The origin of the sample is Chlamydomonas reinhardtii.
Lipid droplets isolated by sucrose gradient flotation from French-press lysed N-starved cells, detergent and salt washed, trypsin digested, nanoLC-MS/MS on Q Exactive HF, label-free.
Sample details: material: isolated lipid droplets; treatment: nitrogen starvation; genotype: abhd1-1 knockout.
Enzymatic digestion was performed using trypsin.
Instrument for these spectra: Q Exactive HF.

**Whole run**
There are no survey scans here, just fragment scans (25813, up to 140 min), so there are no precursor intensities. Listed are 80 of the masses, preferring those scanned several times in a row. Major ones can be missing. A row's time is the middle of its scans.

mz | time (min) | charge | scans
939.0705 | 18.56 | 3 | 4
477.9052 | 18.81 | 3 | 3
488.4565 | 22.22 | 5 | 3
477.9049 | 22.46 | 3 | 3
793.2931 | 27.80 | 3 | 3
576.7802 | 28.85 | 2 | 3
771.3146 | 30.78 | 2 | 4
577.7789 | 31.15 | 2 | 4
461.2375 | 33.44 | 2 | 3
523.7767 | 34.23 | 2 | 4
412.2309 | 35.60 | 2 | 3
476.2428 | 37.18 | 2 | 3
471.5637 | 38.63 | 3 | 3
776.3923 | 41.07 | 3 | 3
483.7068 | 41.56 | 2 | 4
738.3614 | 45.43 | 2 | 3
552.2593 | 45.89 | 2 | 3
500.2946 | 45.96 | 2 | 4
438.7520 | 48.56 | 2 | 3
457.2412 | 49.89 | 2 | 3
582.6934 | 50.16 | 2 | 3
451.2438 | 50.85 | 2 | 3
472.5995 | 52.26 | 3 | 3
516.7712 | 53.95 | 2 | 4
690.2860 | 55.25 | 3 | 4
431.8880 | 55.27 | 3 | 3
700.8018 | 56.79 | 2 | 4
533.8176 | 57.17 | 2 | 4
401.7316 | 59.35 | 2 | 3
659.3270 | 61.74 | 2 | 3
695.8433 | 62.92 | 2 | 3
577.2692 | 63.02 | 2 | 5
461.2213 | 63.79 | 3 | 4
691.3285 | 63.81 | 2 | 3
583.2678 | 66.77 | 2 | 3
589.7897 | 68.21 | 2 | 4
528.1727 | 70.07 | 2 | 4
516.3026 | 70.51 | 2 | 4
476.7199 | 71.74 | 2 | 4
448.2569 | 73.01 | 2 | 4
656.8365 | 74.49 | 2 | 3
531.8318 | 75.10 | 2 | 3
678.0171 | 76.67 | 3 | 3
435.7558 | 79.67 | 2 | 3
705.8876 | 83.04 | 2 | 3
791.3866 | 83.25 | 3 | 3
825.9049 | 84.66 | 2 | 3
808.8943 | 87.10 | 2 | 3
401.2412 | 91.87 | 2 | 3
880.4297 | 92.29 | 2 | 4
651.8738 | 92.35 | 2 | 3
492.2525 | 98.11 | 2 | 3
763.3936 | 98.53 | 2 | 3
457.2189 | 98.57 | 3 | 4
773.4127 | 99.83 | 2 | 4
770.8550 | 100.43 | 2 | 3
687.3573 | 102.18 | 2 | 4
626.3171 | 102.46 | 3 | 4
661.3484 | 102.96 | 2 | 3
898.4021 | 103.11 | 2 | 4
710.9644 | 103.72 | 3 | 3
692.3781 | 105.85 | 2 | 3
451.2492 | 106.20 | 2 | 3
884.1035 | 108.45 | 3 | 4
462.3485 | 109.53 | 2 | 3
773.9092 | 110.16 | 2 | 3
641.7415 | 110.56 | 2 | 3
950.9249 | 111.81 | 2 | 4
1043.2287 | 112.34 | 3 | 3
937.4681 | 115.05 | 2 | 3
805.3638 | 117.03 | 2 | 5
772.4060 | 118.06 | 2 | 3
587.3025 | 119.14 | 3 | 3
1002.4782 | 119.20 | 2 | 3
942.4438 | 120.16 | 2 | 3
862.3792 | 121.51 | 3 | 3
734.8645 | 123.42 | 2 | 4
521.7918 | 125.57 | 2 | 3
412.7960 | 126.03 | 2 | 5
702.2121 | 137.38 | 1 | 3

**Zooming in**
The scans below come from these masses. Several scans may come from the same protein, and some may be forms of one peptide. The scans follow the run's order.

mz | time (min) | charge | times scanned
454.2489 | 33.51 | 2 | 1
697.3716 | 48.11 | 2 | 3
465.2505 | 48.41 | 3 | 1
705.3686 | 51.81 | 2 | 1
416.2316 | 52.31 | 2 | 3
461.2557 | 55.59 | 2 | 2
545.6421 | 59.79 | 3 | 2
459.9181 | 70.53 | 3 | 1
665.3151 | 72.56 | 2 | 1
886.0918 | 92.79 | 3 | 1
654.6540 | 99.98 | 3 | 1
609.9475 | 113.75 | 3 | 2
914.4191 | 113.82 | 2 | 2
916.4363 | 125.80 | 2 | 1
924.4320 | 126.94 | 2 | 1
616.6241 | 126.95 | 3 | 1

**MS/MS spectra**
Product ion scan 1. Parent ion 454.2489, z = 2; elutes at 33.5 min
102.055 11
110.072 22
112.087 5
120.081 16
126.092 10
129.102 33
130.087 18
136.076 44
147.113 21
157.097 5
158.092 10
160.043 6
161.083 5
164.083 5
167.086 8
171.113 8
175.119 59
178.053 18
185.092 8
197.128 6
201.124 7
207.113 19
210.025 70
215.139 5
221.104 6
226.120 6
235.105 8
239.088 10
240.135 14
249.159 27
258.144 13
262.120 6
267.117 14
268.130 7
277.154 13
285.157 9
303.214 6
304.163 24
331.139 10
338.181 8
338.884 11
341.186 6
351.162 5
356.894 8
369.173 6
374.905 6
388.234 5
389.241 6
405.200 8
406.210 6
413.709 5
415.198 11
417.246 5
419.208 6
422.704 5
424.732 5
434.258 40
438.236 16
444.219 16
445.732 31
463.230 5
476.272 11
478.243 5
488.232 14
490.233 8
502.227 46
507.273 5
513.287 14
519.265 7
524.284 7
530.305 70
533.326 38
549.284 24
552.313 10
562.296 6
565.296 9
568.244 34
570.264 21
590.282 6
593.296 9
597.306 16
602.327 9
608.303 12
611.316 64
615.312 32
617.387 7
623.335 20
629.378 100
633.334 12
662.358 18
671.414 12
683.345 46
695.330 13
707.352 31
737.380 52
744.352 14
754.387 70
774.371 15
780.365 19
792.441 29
Call: (ac)-KNFSLEK
P(correct): 90%
From: Betaine lipid synthase (BTA1, Q6DN05)
Peak assignments:
y6: 737.38
b4-NH3: 502.23
y1-H2O: 129.10
b5-NH3: 615.31
prec-NH3^2+: 445.73
y1: 147.11
y5: 623.34
y1-NH3: 130.09
imm. F: 120.08
b6-NH3: 744.35
y2-H2O: 258.14
imm. E: 102.06
b3-NH3: 415.20
y4: 476.27
b2: 285.16
b1: 171.11
b2-NH3: 268.13
y3: 389.24

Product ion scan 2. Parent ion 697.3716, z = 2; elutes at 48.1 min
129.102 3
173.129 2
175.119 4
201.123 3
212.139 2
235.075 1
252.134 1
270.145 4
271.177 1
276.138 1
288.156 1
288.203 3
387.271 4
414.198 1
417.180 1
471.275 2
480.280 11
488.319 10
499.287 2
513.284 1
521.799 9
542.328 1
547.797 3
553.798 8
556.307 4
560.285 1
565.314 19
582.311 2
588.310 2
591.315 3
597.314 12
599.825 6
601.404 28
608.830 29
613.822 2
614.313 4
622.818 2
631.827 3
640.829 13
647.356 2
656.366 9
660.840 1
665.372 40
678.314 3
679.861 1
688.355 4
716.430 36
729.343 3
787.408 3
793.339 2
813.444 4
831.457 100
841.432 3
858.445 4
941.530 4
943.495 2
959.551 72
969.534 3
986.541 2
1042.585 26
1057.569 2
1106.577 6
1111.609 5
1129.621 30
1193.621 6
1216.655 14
Call: LSSM(ox)KDDLTVLR
P(correct): 99%
From: Betaine lipid synthase (BTA1, Q6DN05)
Peak assignments:
y7: 831.46
y8: 959.55
prec-CH4SO^2+: 665.37
y6: 716.43
y10-CH4SO: 1129.62
y11-CH4SO^2+: 608.83
y5: 601.40
y9-CH4SO: 1042.59
y10-CH4SO^2+: 565.31
y11-CH4SO: 1216.66
y11^2+: 640.83
y10^2+: 597.31
y8^2+: 480.28
y4: 488.32
y9-CH4SO^2+: 521.80
y9^2+: 553.80
y10: 1193.62
b6-CH4SO: 614.31
b3-H2O: 270.15
y7-H2O: 813.44
y3: 387.27
y1: 175.12
y11-H2O^2+: 631.83
b7-CH4SO: 729.34
b6: 678.31
b2: 201.12
y2: 288.20
b7: 793.34
y10-H2O^2+: 588.31
y8-H2O^2+: 471.28
b5-CH4SO: 499.29
a2: 173.13
b4-H2O: 417.18
b3: 288.16
SM(ox) internal: 235.08
y2-NH3: 271.18
M(ox)K internal: 276.14

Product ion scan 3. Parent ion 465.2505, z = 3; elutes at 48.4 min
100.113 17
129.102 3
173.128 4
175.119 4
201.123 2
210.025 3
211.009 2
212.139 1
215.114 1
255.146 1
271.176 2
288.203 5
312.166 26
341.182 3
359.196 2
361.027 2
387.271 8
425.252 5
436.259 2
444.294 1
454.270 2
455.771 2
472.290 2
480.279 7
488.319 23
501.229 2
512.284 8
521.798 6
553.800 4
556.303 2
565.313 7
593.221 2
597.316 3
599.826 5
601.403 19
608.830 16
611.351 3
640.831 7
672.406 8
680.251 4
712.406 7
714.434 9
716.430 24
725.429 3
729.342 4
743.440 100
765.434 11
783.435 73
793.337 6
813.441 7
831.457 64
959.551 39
Same neutral mass as scan 2, in a different charge state and at about the same time. The peaks in common include scan 2's y5, y6, y7, y8, y8^2+, y9^2+, y10^2+ and y11^2+.
Call: LSSM(ox)KDDLTVLR
P(correct): 99%
From: Betaine lipid synthase (BTA1, Q6DN05)
Peak assignments:
y7: 831.46
y8: 959.55
y6: 716.43
y4: 488.32
y5: 601.40
y11-CH4SO^2+: 608.83
y3: 387.27
y8^2+: 480.28
y7-H2O: 813.44
y10-CH4SO^2+: 565.31
y11^2+: 640.83
b7: 793.34
y9-CH4SO^2+: 521.80
y2: 288.20
y1: 175.12
y9^2+: 553.80
b7-CH4SO: 729.34
a2: 173.13
y10^2+: 597.32
b2: 201.12
y2-NH3: 271.18

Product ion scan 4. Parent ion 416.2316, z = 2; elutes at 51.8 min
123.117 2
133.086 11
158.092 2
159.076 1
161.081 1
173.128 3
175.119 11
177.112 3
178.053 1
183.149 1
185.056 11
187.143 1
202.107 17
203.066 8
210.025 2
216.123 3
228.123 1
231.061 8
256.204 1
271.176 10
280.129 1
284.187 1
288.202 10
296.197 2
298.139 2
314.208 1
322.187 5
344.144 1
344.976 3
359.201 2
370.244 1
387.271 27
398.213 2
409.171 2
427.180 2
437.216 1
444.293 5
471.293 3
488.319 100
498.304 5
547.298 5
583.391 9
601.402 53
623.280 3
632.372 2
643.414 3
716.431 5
Relative to scan 2, this peptide measures about 562.28 Da lighter. Recurring here: that scan's y1, y2, y3, y4, y5 and y6. Shifted by that mass: scan 2's b7 to 231.06 (b2 here).
Call: DDLTVLR
P(correct): 99%
From: Betaine lipid synthase (BTA1, Q6DN05)
Peak assignments:
y4: 488.32
y5: 601.40
y3: 387.27
y1: 175.12
y2: 288.20
y2-NH3: 271.18
y5-H2O: 583.39
b2: 231.06
a2: 203.07
y6: 716.43
y4-NH3: 471.29
LTV-H2O internal: 296.20
b4-H2O: 427.18
y1-NH3: 158.09
LTV internal: 314.21
y3-NH3: 370.24
b3: 344.14

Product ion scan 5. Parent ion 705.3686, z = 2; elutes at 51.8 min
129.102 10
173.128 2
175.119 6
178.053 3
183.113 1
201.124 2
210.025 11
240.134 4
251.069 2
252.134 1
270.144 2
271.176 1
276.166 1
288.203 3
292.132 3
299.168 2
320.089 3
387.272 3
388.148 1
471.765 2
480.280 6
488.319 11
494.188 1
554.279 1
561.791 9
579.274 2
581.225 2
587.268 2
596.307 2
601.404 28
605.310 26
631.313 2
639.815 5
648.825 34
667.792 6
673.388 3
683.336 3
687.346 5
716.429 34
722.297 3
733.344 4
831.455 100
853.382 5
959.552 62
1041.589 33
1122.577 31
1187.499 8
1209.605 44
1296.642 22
Against scan 3, this peptide measures about 15.99 Da heavier. The peaks in common include scan 3's y2, y3, y4, y5, y6, y7, y8 and y8^2+. Moved by the same mass, divided by the ion's charge: that scan's y9^2+ to 561.79, y10^2+ to 605.31, y11^2+ to 648.83.
Call: LSSM(diox)KDDLTVLR
P(correct): 90%
From: Betaine lipid synthase (BTA1, Q6DN05)
Peak assignments:
y7: 831.46
y8: 959.55
y10: 1209.61
y6: 716.43
y11^2+: 648.83
y9: 1122.58
y5: 601.40
y10^2+: 605.31
y11: 1296.64
y4: 488.32
y9^2+: 561.79
y8^2+: 480.28
y1: 175.12
y11-H2O^2+: 639.82
M(diox)K internal: 292.13
y2: 288.20
y3: 387.27
b3-H2O: 270.14
y10-H2O^2+: 596.31
SM(diox) internal: 251.07
b2: 201.12
a2: 173.13
y8-NH3^2+: 471.77
b5: 579.27
y2-NH3: 271.18
SM(diox)KD internal: 494.19
b2-H2O: 183.11

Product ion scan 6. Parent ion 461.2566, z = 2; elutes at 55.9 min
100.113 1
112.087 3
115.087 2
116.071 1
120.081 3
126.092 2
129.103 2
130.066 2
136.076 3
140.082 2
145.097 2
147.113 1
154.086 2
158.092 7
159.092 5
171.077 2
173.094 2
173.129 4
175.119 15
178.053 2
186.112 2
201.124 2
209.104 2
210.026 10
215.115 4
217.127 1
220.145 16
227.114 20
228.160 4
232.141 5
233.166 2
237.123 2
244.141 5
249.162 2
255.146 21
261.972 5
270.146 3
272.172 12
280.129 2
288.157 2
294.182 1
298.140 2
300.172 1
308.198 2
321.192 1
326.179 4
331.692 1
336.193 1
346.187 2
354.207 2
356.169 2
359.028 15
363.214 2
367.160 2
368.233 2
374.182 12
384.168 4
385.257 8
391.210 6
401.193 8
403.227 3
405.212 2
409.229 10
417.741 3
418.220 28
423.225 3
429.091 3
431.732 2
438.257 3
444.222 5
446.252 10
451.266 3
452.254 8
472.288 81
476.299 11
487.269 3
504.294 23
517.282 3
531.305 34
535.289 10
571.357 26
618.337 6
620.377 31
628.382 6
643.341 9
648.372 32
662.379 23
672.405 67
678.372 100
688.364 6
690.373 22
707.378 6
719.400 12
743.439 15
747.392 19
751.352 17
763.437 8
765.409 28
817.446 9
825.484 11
Call: SRFLWGR
P(correct): 99%
From: Betaine lipid synthase (BTA1, Q6DN05)
Peak assignments:
y5: 678.37
y4: 531.31
y3: 418.22
b4: 504.29
a5: 662.38
b5: 690.37
b2-NH3: 227.11
b6: 747.39
y1: 175.12
b3-NH3: 374.18
a6: 719.40
a4: 476.30
y6-NH3^2+: 409.23
y6-NH3: 817.45
prec-H2O^2+: 452.25
y3-NH3: 401.19
y1-NH3: 158.09
b3: 391.21
y2: 232.14
b2: 244.14
imm. W: 159.09
y2-NH3: 215.12
imm. F: 120.08
b4-NH3: 487.27
y6^2+: 417.74
imm. R-NH3: 112.09
a3: 363.21

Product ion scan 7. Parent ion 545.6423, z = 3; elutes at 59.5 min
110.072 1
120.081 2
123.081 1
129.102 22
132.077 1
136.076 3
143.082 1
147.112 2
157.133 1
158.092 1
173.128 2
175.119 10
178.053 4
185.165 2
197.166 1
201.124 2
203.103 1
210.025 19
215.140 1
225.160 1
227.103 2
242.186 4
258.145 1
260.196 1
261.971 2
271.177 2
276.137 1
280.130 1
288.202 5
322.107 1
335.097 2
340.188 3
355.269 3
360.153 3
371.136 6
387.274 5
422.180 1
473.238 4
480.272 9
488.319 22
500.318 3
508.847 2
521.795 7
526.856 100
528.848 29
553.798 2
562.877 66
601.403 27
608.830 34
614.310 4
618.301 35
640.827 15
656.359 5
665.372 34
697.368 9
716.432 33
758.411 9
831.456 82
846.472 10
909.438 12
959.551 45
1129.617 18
Relative to scan 3, this peptide measures about 241.18 Da heavier. Recurring here: that scan's y3, y4, y5, y6, y7, y8, y9^2+ and y11^2+.
Call: LKLSSM(ox)KDDLTVLR
P(correct): 99%
From: Betaine lipid synthase (BTA1, Q6DN05)
Peak assignments:
y7: 831.46
y8: 959.55
y12-CH4SO^2+: 665.37
y11-CH4SO^2+: 608.83
y6: 716.43
y5: 601.40
y4: 488.32
y10-CH4SO: 1129.62
y11^2+: 640.83
y1: 175.12
y12^2+: 697.37
y9-CH4SO^2+: 521.80
y3: 387.27
y2: 288.20
b2: 242.19
b3: 355.27
y9^2+: 553.80
y2-NH3: 271.18
b2-NH3: 225.16
y1-NH3: 158.09
SSM(ox) internal: 322.11

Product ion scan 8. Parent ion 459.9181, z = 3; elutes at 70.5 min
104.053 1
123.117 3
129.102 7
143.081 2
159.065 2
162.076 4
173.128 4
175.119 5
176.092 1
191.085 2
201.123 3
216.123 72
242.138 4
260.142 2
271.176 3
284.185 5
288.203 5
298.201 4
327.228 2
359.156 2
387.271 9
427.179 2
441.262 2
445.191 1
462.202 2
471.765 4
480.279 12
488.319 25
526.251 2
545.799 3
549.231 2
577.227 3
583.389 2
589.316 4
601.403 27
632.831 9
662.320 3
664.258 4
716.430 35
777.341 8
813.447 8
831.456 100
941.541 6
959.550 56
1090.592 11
Compared with scan 2, the neutral mass is about 16.00 Da lighter. Recurring here: that scan's y2, y3, y4, y5, y6, y7, y8 and y8^2+. Moved by the same mass, divided by the ion's charge: scan 2's b6 to 662.32, b7 to 777.34, y9^2+ to 545.80, y10^2+ to 589.32, y11^2+ to 632.83.
Call: LSSMKDDLTVLR
P(correct): 99%
From: Betaine lipid synthase (BTA1, Q6DN05)
Peak assignments:
y7: 831.46
y8: 959.55
y6: 716.43
y5: 601.40
y4: 488.32
y8^2+: 480.28
y9: 1090.59
y3: 387.27
y11^2+: 632.83
y7-H2O: 813.45
b7: 777.34
y8-H2O: 941.54
y2: 288.20
y1: 175.12
y8-NH3^2+: 471.77
a2: 173.13
y10^2+: 589.32
y9^2+: 545.80
b6: 662.32
y2-NH3: 271.18
b2: 201.12
KDD internal: 359.16
MK internal: 260.14
y5-H2O: 583.39
SMKD internal: 462.20
imm. M: 104.05
DDLT internal: 445.19

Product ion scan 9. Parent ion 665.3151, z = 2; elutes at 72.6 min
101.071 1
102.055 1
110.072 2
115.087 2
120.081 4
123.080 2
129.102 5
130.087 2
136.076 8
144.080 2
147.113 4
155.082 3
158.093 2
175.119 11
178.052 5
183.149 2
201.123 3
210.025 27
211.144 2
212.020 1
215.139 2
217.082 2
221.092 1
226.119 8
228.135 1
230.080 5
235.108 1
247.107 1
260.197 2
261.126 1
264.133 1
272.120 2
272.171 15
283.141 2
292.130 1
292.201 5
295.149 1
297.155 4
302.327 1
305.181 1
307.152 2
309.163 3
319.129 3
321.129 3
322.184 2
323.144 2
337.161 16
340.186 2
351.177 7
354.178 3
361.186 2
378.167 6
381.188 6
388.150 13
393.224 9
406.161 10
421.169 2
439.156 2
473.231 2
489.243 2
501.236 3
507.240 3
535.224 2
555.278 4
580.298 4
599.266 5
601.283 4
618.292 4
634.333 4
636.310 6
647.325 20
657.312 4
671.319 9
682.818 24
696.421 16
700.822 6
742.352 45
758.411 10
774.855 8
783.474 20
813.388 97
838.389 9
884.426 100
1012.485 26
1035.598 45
Call: YGPQAAAYDAFR
P(correct): 99%
From: Betaine lipid synthase (BTA1, Q6DN05)
Peak assignments:
y8: 884.43
y7: 813.39
y6: 742.35
y9: 1012.49
y1: 175.12
y3: 393.22
y5: 671.32
PQ internal: 226.12
imm. Y: 136.08
imm. F: 120.08
PQA internal: 297.16
y10^2+: 555.28
GPQA internal: 354.18
GP internal: 155.08
y2: 322.18
AAYD internal: 421.17
GPQ internal: 283.14
y1-NH3: 158.09
imm. Q: 101.07
b2: 221.09
AY internal: 235.11

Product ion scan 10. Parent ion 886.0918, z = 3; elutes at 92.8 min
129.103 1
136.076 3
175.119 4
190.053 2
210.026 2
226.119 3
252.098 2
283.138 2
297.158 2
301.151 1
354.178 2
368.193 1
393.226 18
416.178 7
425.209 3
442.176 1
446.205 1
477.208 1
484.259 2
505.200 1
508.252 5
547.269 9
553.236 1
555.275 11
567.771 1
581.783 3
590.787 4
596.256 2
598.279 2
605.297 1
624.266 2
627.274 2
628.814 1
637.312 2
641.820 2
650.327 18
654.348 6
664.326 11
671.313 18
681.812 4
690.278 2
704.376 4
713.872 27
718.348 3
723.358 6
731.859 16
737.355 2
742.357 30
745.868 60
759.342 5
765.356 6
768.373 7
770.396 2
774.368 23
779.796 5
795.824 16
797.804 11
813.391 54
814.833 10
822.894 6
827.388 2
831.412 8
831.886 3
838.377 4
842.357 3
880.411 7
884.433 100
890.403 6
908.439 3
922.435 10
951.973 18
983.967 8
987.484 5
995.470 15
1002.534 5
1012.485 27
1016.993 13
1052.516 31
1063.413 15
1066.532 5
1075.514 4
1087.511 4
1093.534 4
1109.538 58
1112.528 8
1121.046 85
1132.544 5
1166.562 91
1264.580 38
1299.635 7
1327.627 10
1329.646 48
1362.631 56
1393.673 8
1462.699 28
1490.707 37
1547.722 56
Relative to scan 9, this peptide measures about 1326.64 Da heavier. Shared peaks include scan 9's y1, y3, y5, y6, y7, y8, y9 and y10^2+. Shifted by that mass: that scan's b2 to 1547.72 (b14 here).
Call: KGDDHAARLESFYGPQAAAYDAFR
P(correct): 99%
From: Betaine lipid synthase (BTA1, Q6DN05)
Peak assignments:
y8: 884.43
y11: 1166.56
y20^2+: 1121.05
b13^2+: 745.87
y10: 1109.54
b14: 1547.72
y7: 813.39
y12: 1329.65
y23^2+: 1264.58
b13: 1490.71
y19^2+: 1052.52
y6: 742.36
y9: 1012.49
b14^2+: 774.37
y5: 671.31
y3: 393.23
y9-NH3: 995.47
y18^2+: 1016.99
y10^2+: 555.28
b12^2+: 664.33
b12: 1327.63
b17^2+: 922.44
b10^2+: 547.27
y20-NH3^2+: 1112.53
b4: 416.18
prec-NH3^3+: 880.41
b14-H2O^2+: 765.36
b15^2+: 822.89
b21^2+: 1132.54
y4: 508.25
b11^2+: 590.79
y15-NH3^2+: 838.38
b10: 1093.53
b10-H2O: 1075.51
y1: 175.12
b11-H2O^2+: 581.78
imm. Y: 136.08
PQ internal: 226.12
b3-H2O: 283.14
b6: 624.27
b13-NH3^2+: 737.36
PQA internal: 297.16
GPQA internal: 354.18
b3: 301.15
YGPQ internal: 446.21
b5: 553.24
PQAA internal: 368.19

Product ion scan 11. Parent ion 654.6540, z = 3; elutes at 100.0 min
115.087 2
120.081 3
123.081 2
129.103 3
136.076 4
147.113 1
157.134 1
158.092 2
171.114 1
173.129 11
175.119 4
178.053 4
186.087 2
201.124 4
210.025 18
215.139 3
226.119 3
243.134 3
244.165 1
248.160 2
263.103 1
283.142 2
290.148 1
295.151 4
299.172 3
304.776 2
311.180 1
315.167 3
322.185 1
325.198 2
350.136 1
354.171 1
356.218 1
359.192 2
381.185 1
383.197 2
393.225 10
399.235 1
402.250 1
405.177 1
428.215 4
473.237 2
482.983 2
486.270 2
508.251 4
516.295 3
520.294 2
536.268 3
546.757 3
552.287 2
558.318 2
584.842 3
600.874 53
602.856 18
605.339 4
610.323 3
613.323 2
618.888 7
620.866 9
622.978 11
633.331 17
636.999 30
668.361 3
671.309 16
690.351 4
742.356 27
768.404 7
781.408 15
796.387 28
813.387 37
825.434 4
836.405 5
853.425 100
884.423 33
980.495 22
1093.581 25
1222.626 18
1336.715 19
Compared with scan 9, this peptide measures about 632.32 Da heavier. Shared peaks include that scan's y1, y2, y3, y5, y6, y7 and y8. Shifted by that mass: scan 9's b2 to 853.43 (b7 here).
Call: RLESFYGPQAAAYDAFR
P(correct): 99%
From: Betaine lipid synthase (BTA1, Q6DN05)
Peak assignments:
b7: 853.43
y7: 813.39
y8: 884.42
b6: 796.39
y6: 742.36
b5: 633.33
y5: 671.31
y3: 393.23
a6: 768.40
b7-NH3: 836.41
imm. Y: 136.08
y1: 175.12
a5: 605.34
y4: 508.25
LE internal: 243.13
PQ internal: 226.12
LE-CO internal: 215.14
y10-NH3^2+: 546.76
imm. F: 120.08
y1-NH3: 158.09
b4: 486.27
AYD internal: 350.14
y2: 322.19
b3: 399.24

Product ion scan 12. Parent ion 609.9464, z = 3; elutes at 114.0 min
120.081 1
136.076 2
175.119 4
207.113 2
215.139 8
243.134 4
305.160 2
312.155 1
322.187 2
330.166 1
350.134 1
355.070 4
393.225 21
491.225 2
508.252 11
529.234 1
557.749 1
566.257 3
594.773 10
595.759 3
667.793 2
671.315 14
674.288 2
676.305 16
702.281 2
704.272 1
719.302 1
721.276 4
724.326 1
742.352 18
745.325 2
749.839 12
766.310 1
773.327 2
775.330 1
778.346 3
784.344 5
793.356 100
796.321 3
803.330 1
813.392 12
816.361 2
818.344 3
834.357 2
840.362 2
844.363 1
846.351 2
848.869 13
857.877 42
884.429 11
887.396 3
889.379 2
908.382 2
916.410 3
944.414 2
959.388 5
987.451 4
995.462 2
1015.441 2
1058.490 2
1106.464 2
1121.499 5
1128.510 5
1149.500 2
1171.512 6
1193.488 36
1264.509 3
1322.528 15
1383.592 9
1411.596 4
Call: none found

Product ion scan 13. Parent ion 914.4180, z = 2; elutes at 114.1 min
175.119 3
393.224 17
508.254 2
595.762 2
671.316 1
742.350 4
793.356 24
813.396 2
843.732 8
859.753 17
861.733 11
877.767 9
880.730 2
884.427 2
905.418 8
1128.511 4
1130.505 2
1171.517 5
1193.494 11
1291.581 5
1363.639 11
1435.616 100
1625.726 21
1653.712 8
Call: LESFYGPQAAAYDAFR with a sodium ion in place of a proton (+21.982 Da) (unlocalised)
P(correct): 40%
From: Betaine lipid synthase (BTA1, Q6DN05), if the peptide is right
Peak assignments:
b13: 1435.62
a15: 1625.73
y3: 393.22
b15: 1653.71
prec-H2O^2+: 905.42
y6: 742.35
y1: 175.12
y8: 884.43
y7: 813.40
y4: 508.25
y5: 671.32

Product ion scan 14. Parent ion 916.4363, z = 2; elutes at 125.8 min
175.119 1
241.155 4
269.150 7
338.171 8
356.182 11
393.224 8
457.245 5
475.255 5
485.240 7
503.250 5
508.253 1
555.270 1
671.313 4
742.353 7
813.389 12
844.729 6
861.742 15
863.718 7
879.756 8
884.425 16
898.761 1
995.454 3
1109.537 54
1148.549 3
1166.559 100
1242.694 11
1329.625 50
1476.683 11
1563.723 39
Relative to scan 11, this peptide measures about 130.08 Da lighter. The peaks in common include scan 11's y1, y3, y4, y5, y6, y7 and y8. Moved by the same mass: that scan's b3 to 269.15 (b2 here), b4 to 356.18 (b3 here), b5 to 503.25 (b4 here).
Call: (+26)-LESFYGPQAAAYDAFR
P(correct): 80%
From: Betaine lipid synthase (BTA1, Q6DN05), if the peptide is right
Peak assignments:
y11: 1166.56
y10: 1109.54
y12: 1329.63
y14: 1563.72
y8: 884.43
y7: 813.39
b3: 356.18
y13: 1476.68
b3-H2O: 338.17
y3: 393.22
b2: 269.15
b4-H2O: 485.24
y6: 742.35
a4: 475.26
b4: 503.25
a2: 241.16
y5: 671.31
y9-NH3: 995.45
y11-H2O: 1148.55
y4: 508.25
y10^2+: 555.27
y1: 175.12

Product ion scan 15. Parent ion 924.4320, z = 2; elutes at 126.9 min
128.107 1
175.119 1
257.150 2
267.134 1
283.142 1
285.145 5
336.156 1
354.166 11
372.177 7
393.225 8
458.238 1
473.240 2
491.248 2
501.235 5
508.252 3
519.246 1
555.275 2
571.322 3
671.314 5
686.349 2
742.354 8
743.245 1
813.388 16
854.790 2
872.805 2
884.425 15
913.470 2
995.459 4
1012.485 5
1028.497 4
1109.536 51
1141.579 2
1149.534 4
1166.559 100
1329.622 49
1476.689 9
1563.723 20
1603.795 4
Relative to scan 11, the neutral mass is about 114.09 Da lighter. The peaks in common include scan 11's y1, y3, y4, y5, y6, y7 and y8. Shifted by that mass: that scan's b3 to 285.15 (b2 here), b4 to 372.18 (b3 here), b5 to 519.25 (b4 here).
Call: (ac)-LESFYGPQAAAYDAFR
P(correct): 80%
From: Betaine lipid synthase (BTA1, Q6DN05), if the peptide is right
Peak assignments:
y11: 1166.56
y10: 1109.54
y12: 1329.62
y14: 1563.72
y7: 813.39
y8: 884.43
b3-H2O: 354.17
y13: 1476.69
y6: 742.35
y3: 393.23
b3: 372.18
y5: 671.31
y9: 1012.49
b2: 285.15
b4-H2O: 501.24
y9-NH3: 995.46
y11-NH3: 1149.53
y4: 508.25
a4: 491.25
a2: 257.15
y10^2+: 555.28
a1: 128.11
b4: 519.25
b2-H2O: 267.13
y1: 175.12
GPQ internal: 283.14

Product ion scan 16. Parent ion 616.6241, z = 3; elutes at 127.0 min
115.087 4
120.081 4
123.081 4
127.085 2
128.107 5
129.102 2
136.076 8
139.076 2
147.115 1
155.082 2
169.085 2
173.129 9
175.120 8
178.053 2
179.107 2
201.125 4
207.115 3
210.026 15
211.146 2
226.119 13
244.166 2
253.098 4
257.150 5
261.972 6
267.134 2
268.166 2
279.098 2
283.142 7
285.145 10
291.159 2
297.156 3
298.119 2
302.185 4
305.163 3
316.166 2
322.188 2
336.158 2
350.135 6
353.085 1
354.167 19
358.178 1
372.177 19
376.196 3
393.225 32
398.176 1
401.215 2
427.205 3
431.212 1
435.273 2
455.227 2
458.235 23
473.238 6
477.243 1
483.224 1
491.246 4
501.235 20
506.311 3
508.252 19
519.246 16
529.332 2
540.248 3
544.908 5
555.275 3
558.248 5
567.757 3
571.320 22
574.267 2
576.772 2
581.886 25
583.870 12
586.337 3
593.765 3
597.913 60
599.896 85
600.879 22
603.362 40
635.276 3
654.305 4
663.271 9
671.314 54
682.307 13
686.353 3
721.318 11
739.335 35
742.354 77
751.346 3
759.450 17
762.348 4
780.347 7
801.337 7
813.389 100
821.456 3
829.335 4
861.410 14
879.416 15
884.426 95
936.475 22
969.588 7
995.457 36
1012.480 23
Relative to scan 11, this peptide measures about 114.09 Da lighter. Recurring here: that scan's y1, y2, y3, y4, y5, y6, y7 and y8. Shifted by that mass: scan 11's b3 to 285.15 (b2 here), b4 to 372.18 (b3 here), b5 to 519.25 (b4 here), b6 to 682.31 (b5 here), b7 to 739.34 (b6 here).
Call: (ac)-LESFYGPQAAAYDAFR
P(correct): 90%
From: Betaine lipid synthase (BTA1, Q6DN05)
Peak assignments:
y7: 813.39
y8: 884.43
y6: 742.35
y5: 671.31
y9-NH3: 995.46
b6: 739.34
y3: 393.23
y9: 1012.48
b4-H2O: 501.24
b3-H2O: 354.17
b3: 372.18
y4: 508.25
b4: 519.25
b5: 682.31
PQ internal: 226.12
b6-H2O: 721.32
b2: 285.15
imm. Y: 136.08
y1: 175.12
GPQ internal: 283.14
AYD internal: 350.14
a2: 257.15
a1: 128.11
imm. F: 120.08
y2-NH3: 305.16
PQA internal: 297.16
y3-NH3: 376.20
y10^2+: 555.28
b2-H2O: 267.13
y2: 322.19
GP internal: 155.08
YD internal: 279.10
y5^2+: 336.16

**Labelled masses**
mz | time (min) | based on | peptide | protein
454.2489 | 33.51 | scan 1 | (ac)-KNFSLEK | BTA1
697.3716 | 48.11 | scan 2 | LSSM(ox)KDDLTVLR | BTA1
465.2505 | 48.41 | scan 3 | LSSM(ox)KDDLTVLR | BTA1
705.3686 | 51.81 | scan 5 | LSSM(diox)KDDLTVLR | BTA1
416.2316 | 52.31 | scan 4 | DDLTVLR | BTA1
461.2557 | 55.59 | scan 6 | SRFLWGR | BTA1
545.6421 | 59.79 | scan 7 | LKLSSM(ox)KDDLTVLR | BTA1
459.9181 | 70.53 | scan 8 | LSSMKDDLTVLR | BTA1
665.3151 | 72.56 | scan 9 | YGPQAAAYDAFR | BTA1
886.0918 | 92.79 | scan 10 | KGDDHAARLESFYGPQAAAYDAFR | BTA1
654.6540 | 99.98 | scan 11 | RLESFYGPQAAAYDAFR | BTA1
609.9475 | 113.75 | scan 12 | unknown | -
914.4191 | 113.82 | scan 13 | LESFYGPQAAAYDAFR with a sodium ion in place of a proton (+21.982 Da) (unlocalised) (only a guess) | BTA1, if the peptide is right
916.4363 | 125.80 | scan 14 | (+26)-LESFYGPQAAAYDAFR (uncertain) | BTA1, if the peptide is right
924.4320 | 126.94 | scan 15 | (ac)-LESFYGPQAAAYDAFR (uncertain) | BTA1, if the peptide is right
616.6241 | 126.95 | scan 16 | (ac)-LESFYGPQAAAYDAFR | BTA1

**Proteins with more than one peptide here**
- Scans 1, 2, 3, 4, 5, 6, 7, 8, 9, 10, 11 and 16: 9 peptides of Betaine lipid synthase (BTA1, Q6DN05). These scans cover residues 15-35 and 43-73 of its 666 residues. Scans 13, 14 and 15 may belong here too.